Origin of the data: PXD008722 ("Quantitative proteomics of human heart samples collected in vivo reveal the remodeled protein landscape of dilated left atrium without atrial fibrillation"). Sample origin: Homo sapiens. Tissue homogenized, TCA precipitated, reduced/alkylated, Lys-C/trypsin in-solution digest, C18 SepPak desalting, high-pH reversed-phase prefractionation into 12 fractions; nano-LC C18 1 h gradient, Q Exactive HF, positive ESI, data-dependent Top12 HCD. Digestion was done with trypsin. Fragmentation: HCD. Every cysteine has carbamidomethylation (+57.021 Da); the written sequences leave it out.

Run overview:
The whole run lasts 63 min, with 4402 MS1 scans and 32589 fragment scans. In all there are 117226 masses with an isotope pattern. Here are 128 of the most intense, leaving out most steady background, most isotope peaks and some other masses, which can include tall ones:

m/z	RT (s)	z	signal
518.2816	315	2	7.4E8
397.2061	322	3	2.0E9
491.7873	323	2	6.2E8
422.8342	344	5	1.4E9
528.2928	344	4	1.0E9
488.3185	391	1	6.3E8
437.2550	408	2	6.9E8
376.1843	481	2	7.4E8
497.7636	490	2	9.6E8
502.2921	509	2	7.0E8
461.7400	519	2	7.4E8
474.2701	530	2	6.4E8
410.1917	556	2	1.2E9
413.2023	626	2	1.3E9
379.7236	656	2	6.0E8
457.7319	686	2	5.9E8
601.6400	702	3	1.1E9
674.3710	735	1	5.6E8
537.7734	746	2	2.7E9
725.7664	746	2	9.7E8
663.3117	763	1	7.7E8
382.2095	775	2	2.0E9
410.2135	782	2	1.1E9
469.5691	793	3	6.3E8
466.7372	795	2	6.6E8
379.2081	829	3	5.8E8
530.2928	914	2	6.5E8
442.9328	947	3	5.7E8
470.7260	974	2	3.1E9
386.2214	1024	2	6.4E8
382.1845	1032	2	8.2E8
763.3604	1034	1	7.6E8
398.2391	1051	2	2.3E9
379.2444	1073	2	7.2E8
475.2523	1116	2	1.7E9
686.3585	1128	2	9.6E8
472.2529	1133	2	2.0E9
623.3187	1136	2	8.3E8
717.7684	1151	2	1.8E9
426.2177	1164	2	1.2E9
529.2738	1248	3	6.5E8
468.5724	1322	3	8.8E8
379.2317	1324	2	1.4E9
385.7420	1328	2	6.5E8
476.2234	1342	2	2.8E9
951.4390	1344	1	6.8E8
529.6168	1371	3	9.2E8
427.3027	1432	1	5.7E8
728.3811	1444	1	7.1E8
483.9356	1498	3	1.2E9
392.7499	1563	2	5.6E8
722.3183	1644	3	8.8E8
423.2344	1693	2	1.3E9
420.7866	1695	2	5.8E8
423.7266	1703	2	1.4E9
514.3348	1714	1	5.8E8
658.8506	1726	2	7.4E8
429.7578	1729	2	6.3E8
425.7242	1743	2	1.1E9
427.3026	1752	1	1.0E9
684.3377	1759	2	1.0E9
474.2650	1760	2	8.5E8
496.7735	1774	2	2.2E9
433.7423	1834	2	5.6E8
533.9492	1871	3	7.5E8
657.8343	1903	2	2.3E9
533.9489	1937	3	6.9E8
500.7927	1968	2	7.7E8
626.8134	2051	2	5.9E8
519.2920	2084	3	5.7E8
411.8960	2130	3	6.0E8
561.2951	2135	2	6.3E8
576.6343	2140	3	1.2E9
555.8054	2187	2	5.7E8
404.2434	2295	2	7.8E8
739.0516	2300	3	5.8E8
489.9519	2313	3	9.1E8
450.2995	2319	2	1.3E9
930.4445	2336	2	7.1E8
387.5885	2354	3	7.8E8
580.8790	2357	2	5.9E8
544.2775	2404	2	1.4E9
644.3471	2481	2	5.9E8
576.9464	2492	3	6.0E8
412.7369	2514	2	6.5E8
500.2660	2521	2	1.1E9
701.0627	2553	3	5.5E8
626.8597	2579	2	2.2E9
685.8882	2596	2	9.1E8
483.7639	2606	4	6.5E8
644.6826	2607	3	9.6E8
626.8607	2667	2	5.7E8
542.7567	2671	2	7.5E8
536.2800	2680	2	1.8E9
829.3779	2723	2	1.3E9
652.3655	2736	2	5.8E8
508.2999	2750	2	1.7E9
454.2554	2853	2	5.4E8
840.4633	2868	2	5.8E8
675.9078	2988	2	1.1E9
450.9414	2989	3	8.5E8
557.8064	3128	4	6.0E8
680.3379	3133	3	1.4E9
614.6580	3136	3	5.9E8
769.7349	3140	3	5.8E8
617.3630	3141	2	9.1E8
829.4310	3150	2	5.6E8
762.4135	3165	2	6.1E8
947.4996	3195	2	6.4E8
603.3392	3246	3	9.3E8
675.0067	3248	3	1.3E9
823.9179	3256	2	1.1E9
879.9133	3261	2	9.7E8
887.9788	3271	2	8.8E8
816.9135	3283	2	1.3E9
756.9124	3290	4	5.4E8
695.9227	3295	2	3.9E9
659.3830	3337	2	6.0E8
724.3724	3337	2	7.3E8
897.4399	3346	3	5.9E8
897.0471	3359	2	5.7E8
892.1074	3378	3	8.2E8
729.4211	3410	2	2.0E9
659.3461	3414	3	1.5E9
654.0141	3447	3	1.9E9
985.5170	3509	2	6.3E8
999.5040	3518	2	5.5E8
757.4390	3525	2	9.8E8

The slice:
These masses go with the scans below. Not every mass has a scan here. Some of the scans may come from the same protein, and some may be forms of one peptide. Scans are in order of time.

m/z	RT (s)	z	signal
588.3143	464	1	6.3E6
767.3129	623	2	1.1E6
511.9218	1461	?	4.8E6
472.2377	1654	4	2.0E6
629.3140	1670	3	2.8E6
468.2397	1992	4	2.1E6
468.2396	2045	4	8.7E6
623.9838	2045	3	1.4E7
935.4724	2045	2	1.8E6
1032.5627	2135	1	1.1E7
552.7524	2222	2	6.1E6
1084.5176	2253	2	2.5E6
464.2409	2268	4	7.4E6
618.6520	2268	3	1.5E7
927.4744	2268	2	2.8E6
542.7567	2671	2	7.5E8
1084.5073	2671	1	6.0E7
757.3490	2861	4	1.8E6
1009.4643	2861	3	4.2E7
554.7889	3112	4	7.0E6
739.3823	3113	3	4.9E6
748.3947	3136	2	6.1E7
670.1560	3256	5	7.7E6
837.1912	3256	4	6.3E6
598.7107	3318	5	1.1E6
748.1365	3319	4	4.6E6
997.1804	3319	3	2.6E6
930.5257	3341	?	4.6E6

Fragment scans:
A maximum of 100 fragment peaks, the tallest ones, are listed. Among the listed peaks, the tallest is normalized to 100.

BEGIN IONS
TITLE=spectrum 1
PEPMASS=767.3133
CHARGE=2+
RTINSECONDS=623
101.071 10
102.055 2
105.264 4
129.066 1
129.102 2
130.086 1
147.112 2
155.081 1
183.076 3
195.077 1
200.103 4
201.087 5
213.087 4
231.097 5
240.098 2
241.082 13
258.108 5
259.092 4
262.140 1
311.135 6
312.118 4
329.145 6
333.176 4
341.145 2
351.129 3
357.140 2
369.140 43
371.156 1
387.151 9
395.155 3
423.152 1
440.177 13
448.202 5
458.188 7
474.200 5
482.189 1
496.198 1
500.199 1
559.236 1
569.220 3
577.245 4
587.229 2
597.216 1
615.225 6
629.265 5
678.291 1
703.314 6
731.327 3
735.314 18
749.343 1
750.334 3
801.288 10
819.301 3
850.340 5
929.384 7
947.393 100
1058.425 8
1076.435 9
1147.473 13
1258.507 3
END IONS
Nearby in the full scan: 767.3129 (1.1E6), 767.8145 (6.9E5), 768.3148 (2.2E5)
Possible identities: {"EEQAEPDGTEDADK": "confident, 99%"}
From: Myosin-6 (MYH6, P13533)
Ions assigned:
mz,ion
147.112,y1
262.140,y2
333.176,y3
448.202,y4
577.245,y5
678.291,y6
735.314,y7
850.340,y8
947.393,y9
474.200,y9++
1076.435,y10
1147.473,y11
259.092,b2
387.151,b3
458.188,b4
587.229,b5
129.102,y1-H2O
130.086,y1-NH3
559.236,y5-H2O
929.384,y9-H2O
1058.425,y10-H2O
1258.507,y12-NH3
629.265,y12-H2O++
241.082,b2-H2O
369.140,b3-H2O
440.177,b4-H2O
569.220,b5-H2O
102.055,a1
231.097,a2
183.076,internal AE-H2O
200.103,internal QA
201.087,internal AE
213.087,internal PD
240.098,internal EQ-H2O
258.108,internal EQ
311.135,internal EQA-H2O
329.145,internal EQA
371.156,internal PDGT
500.199,internal PDGTE
615.225,internal PDGTED
101.071,Imm-Q

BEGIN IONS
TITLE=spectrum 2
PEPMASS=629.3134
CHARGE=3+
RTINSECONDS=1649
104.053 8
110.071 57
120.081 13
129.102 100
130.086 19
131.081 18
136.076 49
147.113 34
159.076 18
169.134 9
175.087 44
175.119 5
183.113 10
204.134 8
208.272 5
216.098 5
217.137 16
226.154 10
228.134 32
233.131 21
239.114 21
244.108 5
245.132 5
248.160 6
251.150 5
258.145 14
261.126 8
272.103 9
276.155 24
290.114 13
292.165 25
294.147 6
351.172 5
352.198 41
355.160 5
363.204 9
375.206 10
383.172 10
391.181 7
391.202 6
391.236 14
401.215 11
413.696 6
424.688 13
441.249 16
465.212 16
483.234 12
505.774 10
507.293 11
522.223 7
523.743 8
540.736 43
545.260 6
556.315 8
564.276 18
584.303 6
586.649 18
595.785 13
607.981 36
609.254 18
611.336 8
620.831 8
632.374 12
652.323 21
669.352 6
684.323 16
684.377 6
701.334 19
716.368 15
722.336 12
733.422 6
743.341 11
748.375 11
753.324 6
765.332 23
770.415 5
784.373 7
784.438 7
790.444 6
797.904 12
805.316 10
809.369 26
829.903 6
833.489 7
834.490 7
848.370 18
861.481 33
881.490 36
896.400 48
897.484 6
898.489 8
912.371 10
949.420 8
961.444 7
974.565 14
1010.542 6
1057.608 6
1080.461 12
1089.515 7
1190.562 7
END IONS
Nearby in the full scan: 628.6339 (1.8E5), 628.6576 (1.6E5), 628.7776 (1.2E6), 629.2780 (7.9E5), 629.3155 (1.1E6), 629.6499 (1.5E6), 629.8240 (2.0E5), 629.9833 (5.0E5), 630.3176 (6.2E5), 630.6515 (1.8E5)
Possible identities: {"AGVYKLTGAIM(ox)HYGNM(ox)K": "confident, 99%"}
From: Myosin-6 (MYH6, P13533)
Ions assigned:
mz,ion
147.113,y1
294.147,y2
465.212,y4
765.332,y6
383.172,y6++
912.371,y7
684.323,y12++
748.375,y13++
829.903,y14++
228.134,b3
391.202,b4
632.374,b6
733.422,b7
790.444,b8
861.481,b9
974.565,b10
129.102,y1-H2O
130.086,y1-NH3
401.215,y4-CH4SO
564.276,y5-CH4SO
701.334,y6-CH4SO
351.172,y6-CH4SO++
848.370,y7-CH4SO
1089.515,y10-CH4SO
1190.562,y11-CH4SO
652.323,y12-CH4SO++
716.368,y13-CH4SO++
797.904,y14-CH4SO++
1057.608,b11-CH4SO
620.831,b12-H2O++
363.204,a4
833.489,a9
607.981,p-CH4SO+++
391.236,internal VYK
104.053,Imm-M
110.071,Imm-H
136.076,Imm-Y
834.490,a9 isotope
Probable second peptide in the scan: M(ox)LNTNYHLPPSPKPMK (3+), giving b2 261.126, y3 375.206, b6 753.324, y7 784.438, y8 881.490

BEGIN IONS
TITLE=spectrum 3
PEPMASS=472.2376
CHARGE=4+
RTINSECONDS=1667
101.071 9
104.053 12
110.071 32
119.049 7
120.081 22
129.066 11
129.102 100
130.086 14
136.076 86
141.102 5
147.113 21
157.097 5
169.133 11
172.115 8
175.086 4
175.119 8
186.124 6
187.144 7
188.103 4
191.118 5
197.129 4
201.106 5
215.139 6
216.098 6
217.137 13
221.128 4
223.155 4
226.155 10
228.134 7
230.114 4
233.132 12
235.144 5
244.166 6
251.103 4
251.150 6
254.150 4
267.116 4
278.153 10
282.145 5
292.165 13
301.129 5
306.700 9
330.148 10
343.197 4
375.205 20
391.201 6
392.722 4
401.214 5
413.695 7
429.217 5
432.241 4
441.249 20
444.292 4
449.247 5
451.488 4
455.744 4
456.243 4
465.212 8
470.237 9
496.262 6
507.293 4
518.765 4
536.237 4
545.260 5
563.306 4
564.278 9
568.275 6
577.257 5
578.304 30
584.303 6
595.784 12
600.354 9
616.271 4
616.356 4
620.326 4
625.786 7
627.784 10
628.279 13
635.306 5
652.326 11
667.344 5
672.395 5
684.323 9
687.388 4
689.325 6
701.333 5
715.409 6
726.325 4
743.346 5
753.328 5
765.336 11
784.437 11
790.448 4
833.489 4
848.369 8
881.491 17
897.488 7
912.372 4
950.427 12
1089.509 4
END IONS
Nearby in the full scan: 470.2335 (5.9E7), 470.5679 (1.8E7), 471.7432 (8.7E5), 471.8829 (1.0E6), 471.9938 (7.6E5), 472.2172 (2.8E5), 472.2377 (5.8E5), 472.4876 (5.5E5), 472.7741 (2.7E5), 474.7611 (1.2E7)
Same neutral mass as scan 2, at another charge and at about the same time. Recurring here: that scan's b3, b4, b8, y1, y4, y6, y7 and y12++.
Possible identities: {"AGVYKLTGAIM(ox)HYGNM(ox)K": "confident, 99%"}
From: Myosin-6 (MYH6, P13533)
Ions assigned:
mz,ion
147.113,y1
465.212,y4
628.279,y5
765.336,y6
912.372,y7
577.257,y10++
627.784,y11++
684.323,y12++
129.066,b2
228.134,b3
391.201,b4
790.448,b8
129.102,y1-H2O
130.086,y1-NH3
401.214,y4-CH4SO
564.278,y5-CH4SO
701.333,y6-CH4SO
848.369,y7-CH4SO
1089.509,y10-CH4SO
545.260,y10-CH4SO++
595.784,y11-CH4SO++
652.326,y12-CH4SO++
715.409,b7-H2O
101.071,a2
230.114,internal TGA
343.197,internal LTGA
104.053,Imm-M
110.071,Imm-H
136.076,Imm-Y

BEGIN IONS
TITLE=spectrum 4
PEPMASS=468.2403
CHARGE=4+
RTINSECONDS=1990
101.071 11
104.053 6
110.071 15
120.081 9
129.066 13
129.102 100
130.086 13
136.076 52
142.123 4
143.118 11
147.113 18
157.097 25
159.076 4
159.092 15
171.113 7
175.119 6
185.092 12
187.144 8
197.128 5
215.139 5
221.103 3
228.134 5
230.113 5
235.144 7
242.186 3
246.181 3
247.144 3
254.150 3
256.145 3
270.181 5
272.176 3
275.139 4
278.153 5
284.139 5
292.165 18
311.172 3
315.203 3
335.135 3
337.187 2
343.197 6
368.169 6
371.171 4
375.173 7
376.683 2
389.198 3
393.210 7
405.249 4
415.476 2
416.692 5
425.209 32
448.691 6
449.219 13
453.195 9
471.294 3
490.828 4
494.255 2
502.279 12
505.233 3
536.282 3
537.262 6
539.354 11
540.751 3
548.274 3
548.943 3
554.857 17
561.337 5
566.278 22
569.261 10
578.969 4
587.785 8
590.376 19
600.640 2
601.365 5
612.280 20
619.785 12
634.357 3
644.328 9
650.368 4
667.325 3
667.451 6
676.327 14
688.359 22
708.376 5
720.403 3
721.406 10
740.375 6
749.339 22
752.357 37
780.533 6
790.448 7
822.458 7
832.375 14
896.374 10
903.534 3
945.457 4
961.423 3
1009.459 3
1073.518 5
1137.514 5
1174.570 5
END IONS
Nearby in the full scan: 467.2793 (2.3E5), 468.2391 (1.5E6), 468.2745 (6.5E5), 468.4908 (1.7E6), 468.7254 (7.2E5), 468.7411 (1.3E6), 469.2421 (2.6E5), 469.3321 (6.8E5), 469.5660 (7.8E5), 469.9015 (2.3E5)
Compared with scan 2, this peptide measures about 15.99 Da lighter. The peaks in common include that scan's b3, b8 and y1. Moved by the same mass, divided by the ion's charge: scan 2's y2 to 278.153, y4 to 449.219, y6 to 749.339, y6++ to 375.173, y7 to 896.374.
Possible identities: {"AGVYKLTGAIM(ox)HYGNMK": "confident, 99%"}
From: Myosin-6 (MYH6, P13533)
Ions assigned:
mz,ion
147.113,y1
278.153,y2
449.219,y4
612.280,y5
749.339,y6
375.173,y6++
896.374,y7
448.691,y7++
1009.459,y8
505.233,y8++
540.751,y9++
1137.514,y10
569.261,y10++
619.785,y11++
676.327,y12++
740.375,y13++
548.274,y14+++
129.066,b2
228.134,b3
790.448,b8
129.102,y1-H2O
130.086,y1-NH3
832.375,y7-CH4SO
416.692,y7-CH4SO++
945.457,y8-CH4SO
1073.518,y10-CH4SO
537.262,y10-CH4SO++
1174.570,y11-CH4SO
587.785,y11-CH4SO++
644.328,y12-CH4SO++
667.325,y12-H2O++
708.376,y13-CH4SO++
101.071,a2
230.113,internal TGA
335.135,internal YGN
343.197,internal LTGA
405.249,internal YKL
104.053,Imm-M
110.071,Imm-H
136.076,Imm-Y

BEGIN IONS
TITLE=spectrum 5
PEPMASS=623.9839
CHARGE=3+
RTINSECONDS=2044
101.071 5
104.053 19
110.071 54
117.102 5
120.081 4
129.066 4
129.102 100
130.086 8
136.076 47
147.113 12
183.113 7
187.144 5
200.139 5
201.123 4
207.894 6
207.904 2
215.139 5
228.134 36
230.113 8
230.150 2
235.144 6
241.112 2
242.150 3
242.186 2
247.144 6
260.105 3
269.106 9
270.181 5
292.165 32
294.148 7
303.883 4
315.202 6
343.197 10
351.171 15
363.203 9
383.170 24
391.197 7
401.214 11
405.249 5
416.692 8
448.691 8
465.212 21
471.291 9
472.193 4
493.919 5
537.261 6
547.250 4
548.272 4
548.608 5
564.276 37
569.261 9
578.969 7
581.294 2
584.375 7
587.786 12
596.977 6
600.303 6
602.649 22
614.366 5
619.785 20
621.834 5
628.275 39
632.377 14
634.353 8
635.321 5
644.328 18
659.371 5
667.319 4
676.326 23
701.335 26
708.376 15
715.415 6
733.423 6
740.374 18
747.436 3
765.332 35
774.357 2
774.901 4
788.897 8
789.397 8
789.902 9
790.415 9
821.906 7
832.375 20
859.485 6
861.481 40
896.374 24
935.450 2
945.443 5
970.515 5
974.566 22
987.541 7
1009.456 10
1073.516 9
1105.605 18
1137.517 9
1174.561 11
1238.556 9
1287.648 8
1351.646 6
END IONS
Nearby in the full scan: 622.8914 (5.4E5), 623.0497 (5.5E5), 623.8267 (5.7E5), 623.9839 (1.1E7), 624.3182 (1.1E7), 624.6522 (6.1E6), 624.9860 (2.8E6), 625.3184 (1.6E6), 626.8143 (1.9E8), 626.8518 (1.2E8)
Same neutral mass as scan 4, at another charge. A modification may sit on another residue here, which would move the fragments between the two sites. Recurring here: that scan's y7++, y8, y10, y10++, y11++, y12++, y13++ and y14+++.
Possible identities: {"AGVYKLTGAIMHYGNM(ox)K": "confident, 99%"}
From: Myosin-6 (MYH6, P13533)
Ions assigned:
mz,ion
147.113,y1
294.148,y2
465.212,y4
628.275,y5
765.332,y6
383.170,y6++
896.374,y7
448.691,y7++
1009.456,y8
1137.517,y10
569.261,y10++
1238.556,y11
619.785,y11++
1351.646,y12
676.326,y12++
740.374,y13++
821.906,y14++
548.272,y14+++
581.294,y15+++
600.303,y16+++
129.066,b2
228.134,b3
391.197,b4
632.377,b6
733.423,b7
861.481,b9
974.566,b10
1105.605,b11
621.834,b12++
788.897,b15++
129.102,y1-H2O
130.086,y1-NH3
230.150,y2-CH4SO
401.214,y4-CH4SO
564.276,y5-CH4SO
701.335,y6-CH4SO
351.171,y6-CH4SO++
832.375,y7-CH4SO
416.692,y7-CH4SO++
1073.516,y10-CH4SO
537.261,y10-CH4SO++
1174.561,y11-CH4SO
587.786,y11-CH4SO++
1287.648,y12-CH4SO
644.328,y12-CH4SO++
667.319,y12-H2O++
708.376,y13-CH4SO++
789.902,y14-CH4SO++
614.366,b6-H2O
715.415,b7-H2O
101.071,a2
200.139,a3
363.203,a4
602.649,p-CH4SO+++
187.144,internal LT-CO
215.139,internal LT
230.113,internal TGA
241.112,internal MH-CO
242.150,internal GAI
242.186,internal KL
269.106,internal MH
292.165,internal YK
343.197,internal LTGA
405.249,internal YKL
472.193,internal HYGN
104.053,Imm-M
110.071,Imm-H
136.076,Imm-Y
548.608,y14+++ isotope
789.397,b15++ isotope

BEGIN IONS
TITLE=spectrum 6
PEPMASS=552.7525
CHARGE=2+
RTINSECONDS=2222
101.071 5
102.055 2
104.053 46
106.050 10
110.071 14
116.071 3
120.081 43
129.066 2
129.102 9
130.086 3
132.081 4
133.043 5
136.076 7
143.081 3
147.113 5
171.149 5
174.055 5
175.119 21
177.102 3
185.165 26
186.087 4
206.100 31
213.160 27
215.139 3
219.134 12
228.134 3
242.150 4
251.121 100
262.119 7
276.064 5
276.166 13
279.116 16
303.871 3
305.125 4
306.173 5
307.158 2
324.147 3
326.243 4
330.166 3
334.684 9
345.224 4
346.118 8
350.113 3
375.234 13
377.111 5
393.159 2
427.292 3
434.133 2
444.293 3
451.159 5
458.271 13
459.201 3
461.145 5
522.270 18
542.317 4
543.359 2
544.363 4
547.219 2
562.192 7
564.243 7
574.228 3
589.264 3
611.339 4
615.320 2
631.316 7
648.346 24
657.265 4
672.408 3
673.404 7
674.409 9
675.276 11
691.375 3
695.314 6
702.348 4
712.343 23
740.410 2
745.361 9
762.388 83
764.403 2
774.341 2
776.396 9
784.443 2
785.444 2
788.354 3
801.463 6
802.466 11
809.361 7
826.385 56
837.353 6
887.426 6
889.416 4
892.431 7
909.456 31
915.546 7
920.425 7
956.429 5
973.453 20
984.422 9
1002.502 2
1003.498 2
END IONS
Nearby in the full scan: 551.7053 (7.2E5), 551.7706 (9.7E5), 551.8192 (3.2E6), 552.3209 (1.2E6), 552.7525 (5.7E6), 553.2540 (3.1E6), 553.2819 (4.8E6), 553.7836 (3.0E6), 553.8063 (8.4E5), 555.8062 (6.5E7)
Possible identities: {"MFNW(kyn)M(ox)VTR": "fairly confident, 90%"}
From: Myosin-6 (MYH6, P13533) (or a close relative)
Ions assigned:
mz,ion
175.119,y1
276.166,y2
375.234,y3
522.270,y4
712.343,y5
826.385,y6
973.453,y7
279.116,b2
393.159,b3
458.271,y4-CH4SO
648.346,y5-CH4SO
695.314,y5-NH3
762.388,y6-CH4SO
809.361,y6-NH3
909.456,y7-CH4SO
956.429,y7-NH3
251.121,a2
104.053,Imm-M
120.081,Imm-F

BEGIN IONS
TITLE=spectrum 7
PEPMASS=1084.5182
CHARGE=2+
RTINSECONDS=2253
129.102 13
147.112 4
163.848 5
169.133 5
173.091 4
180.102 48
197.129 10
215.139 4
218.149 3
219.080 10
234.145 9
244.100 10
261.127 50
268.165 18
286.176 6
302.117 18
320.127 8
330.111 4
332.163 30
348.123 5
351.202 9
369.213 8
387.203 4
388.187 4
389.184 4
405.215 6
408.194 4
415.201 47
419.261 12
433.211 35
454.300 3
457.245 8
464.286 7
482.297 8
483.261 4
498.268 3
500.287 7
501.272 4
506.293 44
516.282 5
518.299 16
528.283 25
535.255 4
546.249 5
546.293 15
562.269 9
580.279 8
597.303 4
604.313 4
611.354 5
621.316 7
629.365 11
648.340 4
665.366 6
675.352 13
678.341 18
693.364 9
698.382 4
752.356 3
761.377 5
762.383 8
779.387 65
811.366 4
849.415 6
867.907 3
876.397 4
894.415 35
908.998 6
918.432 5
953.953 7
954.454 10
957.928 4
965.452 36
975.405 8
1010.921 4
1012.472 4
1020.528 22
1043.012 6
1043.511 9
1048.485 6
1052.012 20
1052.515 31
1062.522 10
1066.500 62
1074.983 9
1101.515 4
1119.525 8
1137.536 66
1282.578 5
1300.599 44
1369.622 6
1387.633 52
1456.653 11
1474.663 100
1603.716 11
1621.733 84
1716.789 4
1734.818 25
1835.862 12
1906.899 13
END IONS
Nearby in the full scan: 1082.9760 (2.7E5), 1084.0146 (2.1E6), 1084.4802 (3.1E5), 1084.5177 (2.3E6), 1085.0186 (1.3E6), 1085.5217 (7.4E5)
Possible identities: {"LM(ox)ATLFSSYATADTGDSGKSK with an M+1 precursor": "confident, 99%"}
From: Myosin-6 (MYH6, P13533)
Ions assigned:
mz,ion
147.112,y1
234.145,y2
419.261,y4
506.293,y5
621.316,y6
678.341,y7
779.387,y8
894.415,y9
965.452,y10
1066.500,y11
1137.536,y12
1300.599,y13
1387.633,y14
1474.663,y15
1621.733,y16
811.366,y16++
1734.818,y17
867.907,y17++
1835.862,y18
918.432,y18++
1906.899,y19
953.953,y19++
261.127,b2
332.163,b3
433.211,b4
546.293,b5
693.364,b6
129.102,y1-H2O
761.377,y8-H2O
876.397,y9-H2O
1048.485,y11-H2O
1119.525,y12-H2O
1282.578,y13-H2O
1369.622,y14-H2O
1456.653,y15-H2O
1603.716,y16-H2O
197.129,b2-CH4SO
268.165,b3-CH4SO
369.213,b4-CH4SO
415.201,b4-H2O
482.297,b5-CH4SO
528.283,b5-H2O
629.365,b6-CH4SO
675.352,b6-H2O
762.383,b7-H2O
849.415,b8-H2O
1012.472,b9-H2O
405.215,a4
518.299,a5
665.366,a6
1052.012,p-CH4SO++
173.091,internal AT
215.139,internal TL
219.080,internal M(ox)A
286.176,internal ATL
302.117,internal M(ox)AT-H2O
320.127,internal M(ox)AT
954.454,y19++ isotope
1052.515,p-CH4SO++ isotope

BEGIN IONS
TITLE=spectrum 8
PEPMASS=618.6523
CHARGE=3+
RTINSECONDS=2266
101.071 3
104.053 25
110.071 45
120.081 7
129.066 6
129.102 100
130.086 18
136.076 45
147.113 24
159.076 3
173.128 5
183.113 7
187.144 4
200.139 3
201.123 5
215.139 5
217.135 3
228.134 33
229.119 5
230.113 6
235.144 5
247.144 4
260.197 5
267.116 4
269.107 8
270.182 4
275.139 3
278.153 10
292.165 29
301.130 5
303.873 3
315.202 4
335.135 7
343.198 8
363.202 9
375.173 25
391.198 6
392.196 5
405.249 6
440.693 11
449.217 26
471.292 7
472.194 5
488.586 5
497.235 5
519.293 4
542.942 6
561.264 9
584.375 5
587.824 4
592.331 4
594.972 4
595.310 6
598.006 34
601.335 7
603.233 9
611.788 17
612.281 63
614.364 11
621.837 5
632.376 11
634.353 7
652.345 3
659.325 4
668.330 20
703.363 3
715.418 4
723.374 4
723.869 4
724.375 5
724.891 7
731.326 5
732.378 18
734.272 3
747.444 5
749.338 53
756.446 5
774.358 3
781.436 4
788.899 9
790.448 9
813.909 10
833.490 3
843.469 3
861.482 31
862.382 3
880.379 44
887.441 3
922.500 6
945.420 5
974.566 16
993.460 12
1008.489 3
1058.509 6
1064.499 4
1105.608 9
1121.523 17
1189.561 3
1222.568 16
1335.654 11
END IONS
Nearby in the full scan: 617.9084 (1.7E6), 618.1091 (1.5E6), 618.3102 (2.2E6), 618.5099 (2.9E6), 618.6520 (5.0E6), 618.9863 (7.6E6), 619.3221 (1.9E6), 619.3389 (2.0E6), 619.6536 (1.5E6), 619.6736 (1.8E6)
Relative to scan 5, the neutral mass is about 15.99 Da lighter. Shared peaks include that scan's b4, b6, b9, b10, b11, b12++, b15++ and y1. Shifted by that mass, divided by the ion's charge: that scan's y2 to 278.153, y4 to 449.217, y5 to 612.281, y6 to 749.338, y6++ to 375.173.
Possible identities: {"AGVYKLTGAIMHYGNMK": "confident, 99%"}
From: Myosin-6 (MYH6, P13533)
Ions assigned:
mz,ion
147.113,y1
278.153,y2
392.196,y3
449.217,y4
612.281,y5
749.338,y6
375.173,y6++
880.379,y7
440.693,y7++
993.460,y8
497.235,y8++
1064.499,y9
1121.523,y10
561.264,y10++
1222.568,y11
611.788,y11++
1335.654,y12
668.330,y12++
732.378,y13++
813.909,y14++
542.942,y14+++
594.972,y16+++
129.066,b2
228.134,b3
391.198,b4
519.293,b5
632.376,b6
790.448,b8
861.482,b9
974.566,b10
1105.608,b11
621.837,b12++
703.363,b13++
788.899,b15++
129.102,y1-H2O
130.086,y1-NH3
659.325,y12-H2O++
723.869,y13-NH3++
614.364,b6-H2O
715.418,b7-H2O
843.469,b9-H2O
101.071,a2
200.139,a3
363.202,a4
833.490,a9
159.076,internal TG
187.144,internal LT-CO
215.139,internal LT
230.113,internal TGA
269.107,internal MH
292.165,internal YK
301.130,internal HY
335.135,internal YGN
343.198,internal LTGA
405.249,internal YKL
472.194,internal HYGN
104.053,Imm-M
110.071,Imm-H
136.076,Imm-Y
595.310,y16+++ isotope
724.375,y13-NH3++ isotope

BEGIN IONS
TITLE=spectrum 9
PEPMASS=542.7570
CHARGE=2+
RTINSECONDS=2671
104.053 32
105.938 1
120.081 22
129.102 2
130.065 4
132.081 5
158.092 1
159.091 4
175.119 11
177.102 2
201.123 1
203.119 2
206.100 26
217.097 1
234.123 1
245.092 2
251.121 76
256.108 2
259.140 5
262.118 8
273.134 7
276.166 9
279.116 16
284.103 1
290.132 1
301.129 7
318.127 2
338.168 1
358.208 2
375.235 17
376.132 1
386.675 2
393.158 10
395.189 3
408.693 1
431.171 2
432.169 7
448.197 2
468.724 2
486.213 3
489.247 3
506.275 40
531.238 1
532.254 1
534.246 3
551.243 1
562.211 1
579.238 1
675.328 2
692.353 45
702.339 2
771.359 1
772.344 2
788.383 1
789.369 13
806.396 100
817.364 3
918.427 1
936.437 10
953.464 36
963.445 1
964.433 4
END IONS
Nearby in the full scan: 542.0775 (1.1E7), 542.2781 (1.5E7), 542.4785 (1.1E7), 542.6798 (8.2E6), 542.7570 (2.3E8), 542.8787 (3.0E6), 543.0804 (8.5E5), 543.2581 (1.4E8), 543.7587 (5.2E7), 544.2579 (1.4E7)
Relative to scan 6, the neutral mass is about 19.99 Da lighter. Shared peaks include that scan's b2, b3, y1, y2 and y3. Shifted by that mass: that scan's y5 to 692.353, y6 to 806.396, y7 to 953.464.
Possible identities: {"MFNWMVTR": "confident, 99%"}
From: Myosin-6 (MYH6, P13533) (or a close relative)
Ions assigned:
mz,ion
175.119,y1
276.166,y2
375.235,y3
506.275,y4
692.353,y5
806.396,y6
953.464,y7
279.116,b2
393.158,b3
579.238,b4
158.092,y1-NH3
259.140,y2-NH3
358.208,y3-NH3
489.247,y4-NH3
675.328,y5-NH3
338.168,y5-NH3++
788.383,y6-H2O
789.369,y6-NH3
395.189,y6-NH3++
936.437,y7-NH3
468.724,y7-NH3++
376.132,b3-NH3
562.211,b4-NH3
251.121,a2
551.243,a4
534.246,p-NH3++
201.123,internal VT
234.123,internal FN-CO
262.118,internal FN
273.134,internal NW-CO
290.132,internal WM-CO
301.129,internal NW
318.127,internal WM
432.169,internal NWM
448.197,internal FNW
531.238,internal NWMV
104.053,Imm-M
120.081,Imm-F
159.091,Imm-W

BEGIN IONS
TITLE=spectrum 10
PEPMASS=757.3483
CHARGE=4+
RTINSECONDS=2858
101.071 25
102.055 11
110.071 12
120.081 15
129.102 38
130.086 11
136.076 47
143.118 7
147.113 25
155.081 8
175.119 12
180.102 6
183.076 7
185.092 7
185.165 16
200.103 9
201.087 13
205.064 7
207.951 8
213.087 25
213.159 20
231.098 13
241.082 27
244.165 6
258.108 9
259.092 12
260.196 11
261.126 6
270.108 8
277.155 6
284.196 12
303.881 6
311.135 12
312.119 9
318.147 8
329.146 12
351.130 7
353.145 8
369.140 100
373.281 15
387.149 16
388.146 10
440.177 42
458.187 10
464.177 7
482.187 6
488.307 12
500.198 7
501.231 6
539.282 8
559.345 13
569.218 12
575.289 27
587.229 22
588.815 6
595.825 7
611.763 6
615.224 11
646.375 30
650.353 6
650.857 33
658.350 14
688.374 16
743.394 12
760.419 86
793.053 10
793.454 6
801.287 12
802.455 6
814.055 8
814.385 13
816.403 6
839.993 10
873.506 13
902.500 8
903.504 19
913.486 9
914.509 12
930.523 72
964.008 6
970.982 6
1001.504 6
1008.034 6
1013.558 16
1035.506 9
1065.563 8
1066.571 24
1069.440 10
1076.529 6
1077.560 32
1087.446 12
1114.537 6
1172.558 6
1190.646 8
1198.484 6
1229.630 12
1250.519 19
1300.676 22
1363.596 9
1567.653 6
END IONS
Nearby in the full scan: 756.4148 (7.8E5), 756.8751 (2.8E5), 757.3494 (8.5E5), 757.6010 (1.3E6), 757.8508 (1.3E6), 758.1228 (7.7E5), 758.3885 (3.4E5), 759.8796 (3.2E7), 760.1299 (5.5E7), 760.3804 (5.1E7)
Relative to scan 1, this peptide measures about 1492.75 Da heavier. The peaks in common include scan 1's b2, b3, b4, b5 and y1.
Possible identities: {"EEQAEPDGTEDADKSAYLM(ox)GLNSADLLK": "confident, 99%"}
From: Myosin-6 (MYH6, P13533)
Ions assigned:
mz,ion
147.113,y1
260.196,y2
373.281,y3
488.307,y4
559.345,y5
646.375,y6
760.419,y7
873.506,y8
930.523,y9
1077.560,y10
539.282,y10++
1190.646,y11
595.825,y11++
970.982,y18++
1035.506,y19++
1114.537,y21++
814.055,y23+++
259.092,b2
387.149,b3
458.187,b4
587.229,b5
129.102,y1-H2O
130.086,y1-NH3
743.394,y7-NH3
1013.558,y10-CH4SO
241.082,b2-H2O
369.140,b3-H2O
440.177,b4-H2O
569.218,b5-H2O
102.055,a1
231.098,a2
183.076,internal AE-H2O
185.092,internal PD-CO
200.103,internal QA
201.087,internal AE
205.064,internal M(ox)G
213.087,internal PD
258.108,internal EQ
261.126,internal LM(ox)
270.108,internal PDG
277.155,internal YL
311.135,internal EQA-H2O
318.147,internal LM(ox)G
329.146,internal EQA
388.146,internal NSAD
500.198,internal PDGTE
615.224,internal PDGTED
101.071,Imm-Q
136.076,Imm-Y
814.385,y23+++ isotope

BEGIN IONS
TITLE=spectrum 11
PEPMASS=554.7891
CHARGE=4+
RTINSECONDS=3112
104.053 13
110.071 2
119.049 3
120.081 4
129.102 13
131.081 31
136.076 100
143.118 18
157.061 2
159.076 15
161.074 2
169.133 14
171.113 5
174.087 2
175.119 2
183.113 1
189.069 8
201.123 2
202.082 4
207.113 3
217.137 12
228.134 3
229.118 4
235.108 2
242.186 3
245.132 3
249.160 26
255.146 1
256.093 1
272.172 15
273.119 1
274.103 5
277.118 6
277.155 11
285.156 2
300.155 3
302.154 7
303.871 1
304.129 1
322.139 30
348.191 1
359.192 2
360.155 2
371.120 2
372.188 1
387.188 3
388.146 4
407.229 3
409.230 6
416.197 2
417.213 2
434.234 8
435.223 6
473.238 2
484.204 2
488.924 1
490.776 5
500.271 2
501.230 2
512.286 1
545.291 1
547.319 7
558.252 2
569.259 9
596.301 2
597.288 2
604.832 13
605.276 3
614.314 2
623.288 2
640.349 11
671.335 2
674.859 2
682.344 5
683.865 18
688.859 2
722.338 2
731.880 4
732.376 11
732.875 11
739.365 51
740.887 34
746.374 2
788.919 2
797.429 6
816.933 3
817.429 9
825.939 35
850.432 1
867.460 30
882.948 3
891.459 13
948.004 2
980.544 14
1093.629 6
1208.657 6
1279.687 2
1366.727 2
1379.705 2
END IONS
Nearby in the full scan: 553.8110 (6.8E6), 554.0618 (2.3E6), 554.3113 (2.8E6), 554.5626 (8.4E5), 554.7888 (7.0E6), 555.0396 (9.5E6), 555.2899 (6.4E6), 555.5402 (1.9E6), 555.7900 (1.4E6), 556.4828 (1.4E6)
Possible identities: {"SAYLMGLNSADLLKGLCHPR": "confident, 99%"}
From: Myosin-6 (MYH6, P13533) (or a close relative)
Ions assigned:
mz,ion
175.119,y1
272.172,y2
409.230,y3
569.259,y4
682.344,y5
739.365,y6
867.460,y7
434.234,y7++
980.544,y8
490.776,y8++
1093.629,y9
547.319,y9++
1208.657,y10
604.832,y10++
1279.687,y11
640.349,y11++
1366.727,y12
683.865,y12++
740.887,y13++
797.429,y14++
825.939,y15++
891.459,y16++
948.004,y17++
159.076,b2
322.139,b3
435.223,b4
623.288,b6
255.146,y2-NH3
722.338,y6-NH3
850.432,y7-NH3
674.859,y12-H2O++
731.880,y13-H2O++
732.376,y13-NH3++
788.919,y14-NH3++
816.933,y15-H2O++
817.429,y15-NH3++
882.948,y16-NH3++
304.129,b3-H2O
417.213,b4-H2O
605.276,b6-H2O
131.081,a2
407.229,a4
143.118,internal GL-CO
161.074,internal MG-CO
171.113,internal GL
174.087,internal NS-CO
189.069,internal MG
201.123,internal DL-CO
202.082,internal NS
207.113,internal AY-CO
217.137,internal LM-CO
228.134,internal LN
229.118,internal DL
235.108,internal AY
242.186,internal LK
245.132,internal LM
249.160,internal YL-CO
256.093,internal SAD-H2O
273.119,internal NSA
274.103,internal SAD
277.155,internal YL
285.156,internal GLN
300.155,internal ADL
302.154,internal LMG
348.191,internal AYL
372.188,internal GLNS
387.188,internal SADL
388.146,internal NSAD
416.197,internal MGLN
104.053,Imm-M
110.071,Imm-H
136.076,Imm-Y
732.875,y13-NH3++ isotope

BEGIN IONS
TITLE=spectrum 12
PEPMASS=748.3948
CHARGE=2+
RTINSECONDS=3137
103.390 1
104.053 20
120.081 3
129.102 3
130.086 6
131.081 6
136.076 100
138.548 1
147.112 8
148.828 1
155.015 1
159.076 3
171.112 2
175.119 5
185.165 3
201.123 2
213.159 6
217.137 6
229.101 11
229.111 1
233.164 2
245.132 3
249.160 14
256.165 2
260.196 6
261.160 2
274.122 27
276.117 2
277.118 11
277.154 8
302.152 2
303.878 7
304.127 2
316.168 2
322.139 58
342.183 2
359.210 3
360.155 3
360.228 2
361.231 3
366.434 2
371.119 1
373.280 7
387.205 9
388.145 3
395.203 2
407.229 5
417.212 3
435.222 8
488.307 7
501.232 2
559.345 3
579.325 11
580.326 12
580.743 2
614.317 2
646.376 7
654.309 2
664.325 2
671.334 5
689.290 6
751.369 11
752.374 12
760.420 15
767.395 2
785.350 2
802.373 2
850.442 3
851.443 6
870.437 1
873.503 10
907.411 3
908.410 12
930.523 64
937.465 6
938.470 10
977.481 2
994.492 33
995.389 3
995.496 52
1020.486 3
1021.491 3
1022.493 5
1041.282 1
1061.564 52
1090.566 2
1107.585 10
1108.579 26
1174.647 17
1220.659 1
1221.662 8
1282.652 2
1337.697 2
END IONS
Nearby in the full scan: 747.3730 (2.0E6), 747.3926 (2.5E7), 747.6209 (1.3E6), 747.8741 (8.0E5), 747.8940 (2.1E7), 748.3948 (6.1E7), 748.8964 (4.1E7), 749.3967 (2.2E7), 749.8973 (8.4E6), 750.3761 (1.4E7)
Compared with scan 11, the neutral mass is about 720.35 Da lighter. Shared peaks include scan 11's b2, b3 and b4. Moved by the same mass: scan 11's y7 to 147.112 (y1 here), y8 to 260.196 (y2 here), y9 to 373.280 (y3 here), y10 to 488.307 (y4 here), y11 to 559.345 (y5 here).
Possible identities: {"SAYLMGLNSADLLK": "confident, 99%"}
From: Myosin-6 (MYH6, P13533) (or a close relative)
Ions assigned:
mz,ion
147.112,y1
260.196,y2
373.280,y3
488.307,y4
559.345,y5
646.376,y6
760.420,y7
873.503,y8
930.523,y9
1061.564,y10
1174.647,y11
159.076,b2
322.139,b3
435.222,b4
129.102,y1-H2O
130.086,y1-NH3
304.127,b3-H2O
417.212,b4-H2O
131.081,a2
407.229,a4
171.112,internal GL
217.137,internal LM-CO
245.132,internal LM
249.160,internal YL-CO
277.154,internal YL
302.152,internal LMG
388.145,internal NSAD
104.053,Imm-M
136.076,Imm-Y

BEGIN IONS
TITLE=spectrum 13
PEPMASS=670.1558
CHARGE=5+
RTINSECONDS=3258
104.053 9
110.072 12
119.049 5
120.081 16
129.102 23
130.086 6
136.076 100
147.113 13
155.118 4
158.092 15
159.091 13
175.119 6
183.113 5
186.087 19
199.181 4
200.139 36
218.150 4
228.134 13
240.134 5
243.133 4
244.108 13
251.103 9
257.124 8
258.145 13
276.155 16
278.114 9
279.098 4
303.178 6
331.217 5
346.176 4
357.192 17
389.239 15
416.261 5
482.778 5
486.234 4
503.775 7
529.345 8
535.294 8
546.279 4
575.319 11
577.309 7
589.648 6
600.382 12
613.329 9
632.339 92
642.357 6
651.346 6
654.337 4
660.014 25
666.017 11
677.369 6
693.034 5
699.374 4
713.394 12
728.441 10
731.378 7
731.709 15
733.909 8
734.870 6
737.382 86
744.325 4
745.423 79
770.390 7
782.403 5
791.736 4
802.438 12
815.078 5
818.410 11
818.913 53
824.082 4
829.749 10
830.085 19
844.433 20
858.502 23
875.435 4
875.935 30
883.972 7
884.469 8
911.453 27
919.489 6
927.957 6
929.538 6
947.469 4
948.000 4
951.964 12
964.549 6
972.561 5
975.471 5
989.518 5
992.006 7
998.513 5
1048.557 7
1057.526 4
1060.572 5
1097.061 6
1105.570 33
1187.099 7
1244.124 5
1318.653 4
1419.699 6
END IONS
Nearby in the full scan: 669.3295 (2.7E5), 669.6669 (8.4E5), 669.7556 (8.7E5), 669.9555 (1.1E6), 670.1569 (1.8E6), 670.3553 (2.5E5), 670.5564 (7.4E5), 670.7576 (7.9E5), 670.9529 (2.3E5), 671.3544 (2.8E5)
Possible identities: {"NIKGKQEAHFSLIHYAGTVDYNILGWLEK with an M+2 precursor": "confident, 99%"}
From: Myosin-6 (MYH6, P13533)
Ions assigned:
mz,ion
147.113,y1
276.155,y2
389.239,y3
575.319,y4
632.339,y5
745.423,y6
858.502,y7
731.378,y19+++
228.134,b2
503.775,b9++
577.309,b10++
677.369,b12++
733.909,b13++
802.438,b14++
535.294,b14+++
883.972,b15++
589.648,b15+++
919.489,b16++
613.329,b16+++
948.000,b17++
666.017,b18+++
1105.570,b20++
737.382,b20+++
1187.099,b21++
791.736,b21+++
1244.124,b22++
829.749,b22+++
129.102,y1-H2O
130.086,y1-NH3
258.145,y2-H2O
989.518,b9-NH3
1097.061,b20-NH3++
200.139,a2
243.133,internal LE
244.108,internal GW
251.103,internal DY-CO
278.114,internal YN
279.098,internal DY
357.192,internal LGW
486.234,internal GWLE
110.072,Imm-H
120.081,Imm-F
136.076,Imm-Y
159.091,Imm-W
731.709,y19+++ isotope
830.085,b22+++ isotope
884.469,b15++ isotope

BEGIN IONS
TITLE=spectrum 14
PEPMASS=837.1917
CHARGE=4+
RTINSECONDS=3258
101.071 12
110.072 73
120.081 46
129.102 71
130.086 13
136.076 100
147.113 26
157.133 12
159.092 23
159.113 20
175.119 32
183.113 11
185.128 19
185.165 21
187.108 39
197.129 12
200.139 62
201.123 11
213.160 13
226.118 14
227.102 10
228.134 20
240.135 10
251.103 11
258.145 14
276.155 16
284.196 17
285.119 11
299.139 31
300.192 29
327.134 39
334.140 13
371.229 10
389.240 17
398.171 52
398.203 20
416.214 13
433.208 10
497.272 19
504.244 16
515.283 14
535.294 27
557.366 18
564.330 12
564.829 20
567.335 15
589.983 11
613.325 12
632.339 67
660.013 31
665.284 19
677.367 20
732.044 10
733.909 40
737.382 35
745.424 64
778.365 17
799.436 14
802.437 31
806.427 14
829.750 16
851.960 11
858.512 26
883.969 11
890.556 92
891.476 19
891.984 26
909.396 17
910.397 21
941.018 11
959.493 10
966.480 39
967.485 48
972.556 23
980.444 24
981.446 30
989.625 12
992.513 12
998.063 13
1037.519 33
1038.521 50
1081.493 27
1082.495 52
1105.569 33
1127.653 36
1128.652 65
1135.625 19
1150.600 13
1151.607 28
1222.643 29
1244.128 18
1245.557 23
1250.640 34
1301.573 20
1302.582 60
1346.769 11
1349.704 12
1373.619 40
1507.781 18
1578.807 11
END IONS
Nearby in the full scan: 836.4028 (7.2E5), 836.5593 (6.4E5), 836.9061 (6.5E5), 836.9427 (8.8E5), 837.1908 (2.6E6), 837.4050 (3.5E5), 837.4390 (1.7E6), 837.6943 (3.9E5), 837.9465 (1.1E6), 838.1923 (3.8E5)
Possible identities: {"NIKGKQEAHFSLIHYAGTVDYNILGWLEK with an M+1 precursor": "confident, 99%"}
From: Myosin-6 (MYH6, P13533)
Ions assigned:
mz,ion
147.113,y1
276.155,y2
389.240,y3
632.339,y5
745.424,y6
858.512,y7
972.556,y8
1250.640,y10
1349.704,y11
1507.781,y13
1578.807,y14
228.134,b2
677.367,b12++
733.909,b13++
802.437,b14++
535.294,b14+++
883.969,b15++
613.325,b16+++
1105.569,b20++
737.382,b20+++
1244.128,b22++
829.750,b22+++
129.102,y1-H2O
130.086,y1-NH3
258.145,y2-H2O
371.229,y3-H2O
200.139,a2
284.196,internal ILG
101.071,Imm-Q
110.072,Imm-H
120.081,Imm-F
136.076,Imm-Y
159.092,Imm-W

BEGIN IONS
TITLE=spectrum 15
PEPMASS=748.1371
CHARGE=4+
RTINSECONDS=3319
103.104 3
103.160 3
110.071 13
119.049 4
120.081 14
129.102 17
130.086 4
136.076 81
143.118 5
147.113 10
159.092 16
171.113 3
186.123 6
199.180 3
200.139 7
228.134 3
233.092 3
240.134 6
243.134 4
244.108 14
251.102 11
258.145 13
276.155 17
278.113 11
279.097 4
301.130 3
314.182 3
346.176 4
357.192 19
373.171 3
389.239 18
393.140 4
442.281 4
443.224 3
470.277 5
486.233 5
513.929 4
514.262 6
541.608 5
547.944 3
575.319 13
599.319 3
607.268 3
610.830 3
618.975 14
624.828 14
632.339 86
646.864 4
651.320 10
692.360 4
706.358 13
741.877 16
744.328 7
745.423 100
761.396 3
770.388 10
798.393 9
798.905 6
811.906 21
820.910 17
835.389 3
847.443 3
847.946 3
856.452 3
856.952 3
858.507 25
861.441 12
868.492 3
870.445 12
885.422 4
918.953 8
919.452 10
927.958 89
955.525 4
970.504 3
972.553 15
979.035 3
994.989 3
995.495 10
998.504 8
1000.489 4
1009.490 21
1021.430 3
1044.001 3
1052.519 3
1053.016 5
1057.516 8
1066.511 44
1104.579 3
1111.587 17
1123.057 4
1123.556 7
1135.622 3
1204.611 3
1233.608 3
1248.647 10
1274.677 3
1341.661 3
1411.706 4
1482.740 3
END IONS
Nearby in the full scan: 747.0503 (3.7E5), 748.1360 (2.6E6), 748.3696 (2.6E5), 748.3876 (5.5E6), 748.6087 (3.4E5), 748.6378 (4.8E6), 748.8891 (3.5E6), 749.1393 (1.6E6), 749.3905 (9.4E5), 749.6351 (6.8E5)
Possible identities: {"GKQEAHFSLIHYAGTVDYNILGWLEK": "confident, 99%"}
From: Myosin-6 (MYH6, P13533)
Ions assigned:
mz,ion
147.113,y1
276.155,y2
389.239,y3
575.319,y4
632.339,y5
745.423,y6
858.507,y7
972.553,y8
1135.622,y9
186.123,b2
314.182,b3
443.224,b4
514.262,b5
651.320,b6
798.393,b7
885.422,b8
998.504,b9
1111.587,b10
1248.647,b11
624.828,b11++
1411.706,b12
706.358,b12++
1482.740,b13
741.877,b13++
770.388,b14++
513.929,b14+++
820.910,b15++
870.445,b16++
927.958,b17++
618.975,b17+++
1009.490,b18++
1066.511,b19++
1123.057,b20++
129.102,y1-H2O
130.086,y1-NH3
258.145,y2-H2O
955.525,y8-NH3
1233.608,y10-NH3
811.906,b15-H2O++
861.441,b16-H2O++
918.953,b17-H2O++
919.452,b17-NH3++
1000.489,b18-H2O++
1057.516,b19-H2O++
970.504,a9
143.118,internal LG-CO
171.113,internal LG
200.139,internal NI-CO
228.134,internal NI
243.134,internal LE
244.108,internal GW
251.102,internal DY-CO
278.113,internal YN
279.097,internal DY
301.130,internal HY
357.192,internal LGW
373.171,internal GTVD
393.140,internal DYN
470.277,internal ILGW
486.233,internal GWLE
110.071,Imm-H
120.081,Imm-F
136.076,Imm-Y
159.092,Imm-W
1123.556,b20++ isotope

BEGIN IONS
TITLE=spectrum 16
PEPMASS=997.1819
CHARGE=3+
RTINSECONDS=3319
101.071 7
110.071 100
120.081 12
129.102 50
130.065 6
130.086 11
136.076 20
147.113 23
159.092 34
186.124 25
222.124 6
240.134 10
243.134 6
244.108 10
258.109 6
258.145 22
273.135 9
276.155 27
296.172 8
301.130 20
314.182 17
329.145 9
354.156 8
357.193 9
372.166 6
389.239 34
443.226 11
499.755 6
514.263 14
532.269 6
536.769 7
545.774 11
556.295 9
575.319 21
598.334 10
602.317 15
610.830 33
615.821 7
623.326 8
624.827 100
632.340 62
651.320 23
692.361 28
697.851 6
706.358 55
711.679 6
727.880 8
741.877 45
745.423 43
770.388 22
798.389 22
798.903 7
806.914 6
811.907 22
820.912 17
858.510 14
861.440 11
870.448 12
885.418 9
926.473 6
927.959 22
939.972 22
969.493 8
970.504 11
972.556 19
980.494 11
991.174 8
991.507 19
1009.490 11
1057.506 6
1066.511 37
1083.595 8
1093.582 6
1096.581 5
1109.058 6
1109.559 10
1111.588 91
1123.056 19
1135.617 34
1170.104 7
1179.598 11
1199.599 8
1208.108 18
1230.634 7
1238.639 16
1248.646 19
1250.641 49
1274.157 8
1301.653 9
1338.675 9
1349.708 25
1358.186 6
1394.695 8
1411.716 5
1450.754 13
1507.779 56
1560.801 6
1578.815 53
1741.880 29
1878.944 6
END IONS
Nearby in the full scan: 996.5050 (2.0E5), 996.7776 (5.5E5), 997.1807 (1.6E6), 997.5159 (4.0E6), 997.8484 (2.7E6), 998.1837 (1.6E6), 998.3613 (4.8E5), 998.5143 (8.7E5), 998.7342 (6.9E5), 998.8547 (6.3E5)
Same neutral mass as scan 15, at another charge and at about the same time. The peaks in common include that scan's y2, y3, y4, y5, y6, y7, y8 and y9.
Possible identities: {"GKQEAHFSLIHYAGTVDYNILGWLEK": "confident, 99%"}
From: Myosin-6 (MYH6, P13533)
Ions assigned:
mz,ion
147.113,y1
276.155,y2
389.239,y3
575.319,y4
632.340,y5
745.423,y6
858.510,y7
972.556,y8
1135.617,y9
1250.641,y10
1349.708,y11
1450.754,y12
1507.779,y13
1578.815,y14
1741.880,y15
1878.944,y16
939.972,y16++
1096.581,y19++
1170.104,y20++
1238.639,y21++
1274.157,y22++
1338.675,y23++
186.124,b2
314.182,b3
443.226,b4
514.263,b5
651.320,b6
798.389,b7
885.418,b8
499.755,b9++
1111.588,b10
556.295,b10++
1248.646,b11
624.827,b11++
1411.716,b12
706.358,b12++
741.877,b13++
770.388,b14++
820.912,b15++
870.448,b16++
927.959,b17++
1009.490,b18++
1066.511,b19++
1123.056,b20++
1179.598,b21++
1208.108,b22++
129.102,y1-H2O
130.086,y1-NH3
258.145,y2-H2O
1560.801,y14-H2O
296.172,b3-H2O
980.494,b9-H2O
1093.582,b10-H2O
1230.634,b11-H2O
615.821,b11-H2O++
1394.695,b12-NH3
697.851,b12-NH3++
811.907,b15-H2O++
861.440,b16-H2O++
1057.506,b19-H2O++
1199.599,b22-NH3++
623.326,a6
1083.595,a10
991.174,p-H2O+++
991.507,p-NH3+++
243.134,internal LE
244.108,internal GW
258.109,internal QE
273.135,internal HY-CO
301.130,internal HY
329.145,internal QEA
354.156,internal HFS-H2O
357.193,internal LGW
372.166,internal HFS
101.071,Imm-Q
110.071,Imm-H
120.081,Imm-F
136.076,Imm-Y
159.092,Imm-W

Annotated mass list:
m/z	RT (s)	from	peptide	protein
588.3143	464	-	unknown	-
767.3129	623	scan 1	EEQAEPDGTEDADK	MYH6
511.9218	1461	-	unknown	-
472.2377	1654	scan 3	AGVYKLTGAIM(ox)HYGNM(ox)K	MYH6
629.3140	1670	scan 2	AGVYKLTGAIM(ox)HYGNM(ox)K	MYH6
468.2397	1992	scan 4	AGVYKLTGAIM(ox)HYGNMK	MYH6
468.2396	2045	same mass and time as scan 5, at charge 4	AGVYKLTGAIMHYGNM(ox)K	MYH6
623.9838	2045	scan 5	AGVYKLTGAIMHYGNM(ox)K	MYH6
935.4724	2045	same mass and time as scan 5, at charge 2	AGVYKLTGAIMHYGNM(ox)K	MYH6
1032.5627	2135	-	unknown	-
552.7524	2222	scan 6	MFNW(kyn)M(ox)VTR	MYH6 (or a close relative)
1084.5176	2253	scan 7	LM(ox)ATLFSSYATADTGDSGKSK with an M+1 precursor	MYH6
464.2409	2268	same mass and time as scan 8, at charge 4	AGVYKLTGAIMHYGNMK	MYH6
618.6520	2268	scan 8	AGVYKLTGAIMHYGNMK	MYH6
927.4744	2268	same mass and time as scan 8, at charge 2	AGVYKLTGAIMHYGNMK	MYH6
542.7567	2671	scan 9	MFNWMVTR	MYH6 (or a close relative)
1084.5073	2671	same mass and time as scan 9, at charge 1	MFNWMVTR	MYH6 (or a close relative)
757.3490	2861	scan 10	EEQAEPDGTEDADKSAYLM(ox)GLNSADLLK	MYH6
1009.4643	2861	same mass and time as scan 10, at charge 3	EEQAEPDGTEDADKSAYLM(ox)GLNSADLLK	MYH6
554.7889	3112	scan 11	SAYLMGLNSADLLKGLCHPR	MYH6 (or a close relative)
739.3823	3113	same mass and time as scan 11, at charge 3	SAYLMGLNSADLLKGLCHPR	MYH6 (or a close relative)
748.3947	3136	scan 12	SAYLMGLNSADLLK	MYH6 (or a close relative)
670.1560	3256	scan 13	NIKGKQEAHFSLIHYAGTVDYNILGWLEK with an M+2 precursor	MYH6
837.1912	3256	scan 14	NIKGKQEAHFSLIHYAGTVDYNILGWLEK with an M+1 precursor	MYH6
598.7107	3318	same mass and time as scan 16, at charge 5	GKQEAHFSLIHYAGTVDYNILGWLEK	MYH6
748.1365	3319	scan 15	GKQEAHFSLIHYAGTVDYNILGWLEK	MYH6
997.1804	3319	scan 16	GKQEAHFSLIHYAGTVDYNILGWLEK	MYH6
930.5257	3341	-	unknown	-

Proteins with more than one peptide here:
- Scans 1, 2, 3, 4, 5, 6, 7, 8, 9, 10, 11, 12, 13, 14, 15 and 16: 9 peptides of Myosin-6 (MYH6, P13533). These scans cover residues 348-364, 371-404, 436-443, 569-597 and 617-637 of its 1939 residues. 3 of the peptides could also come from a close relative.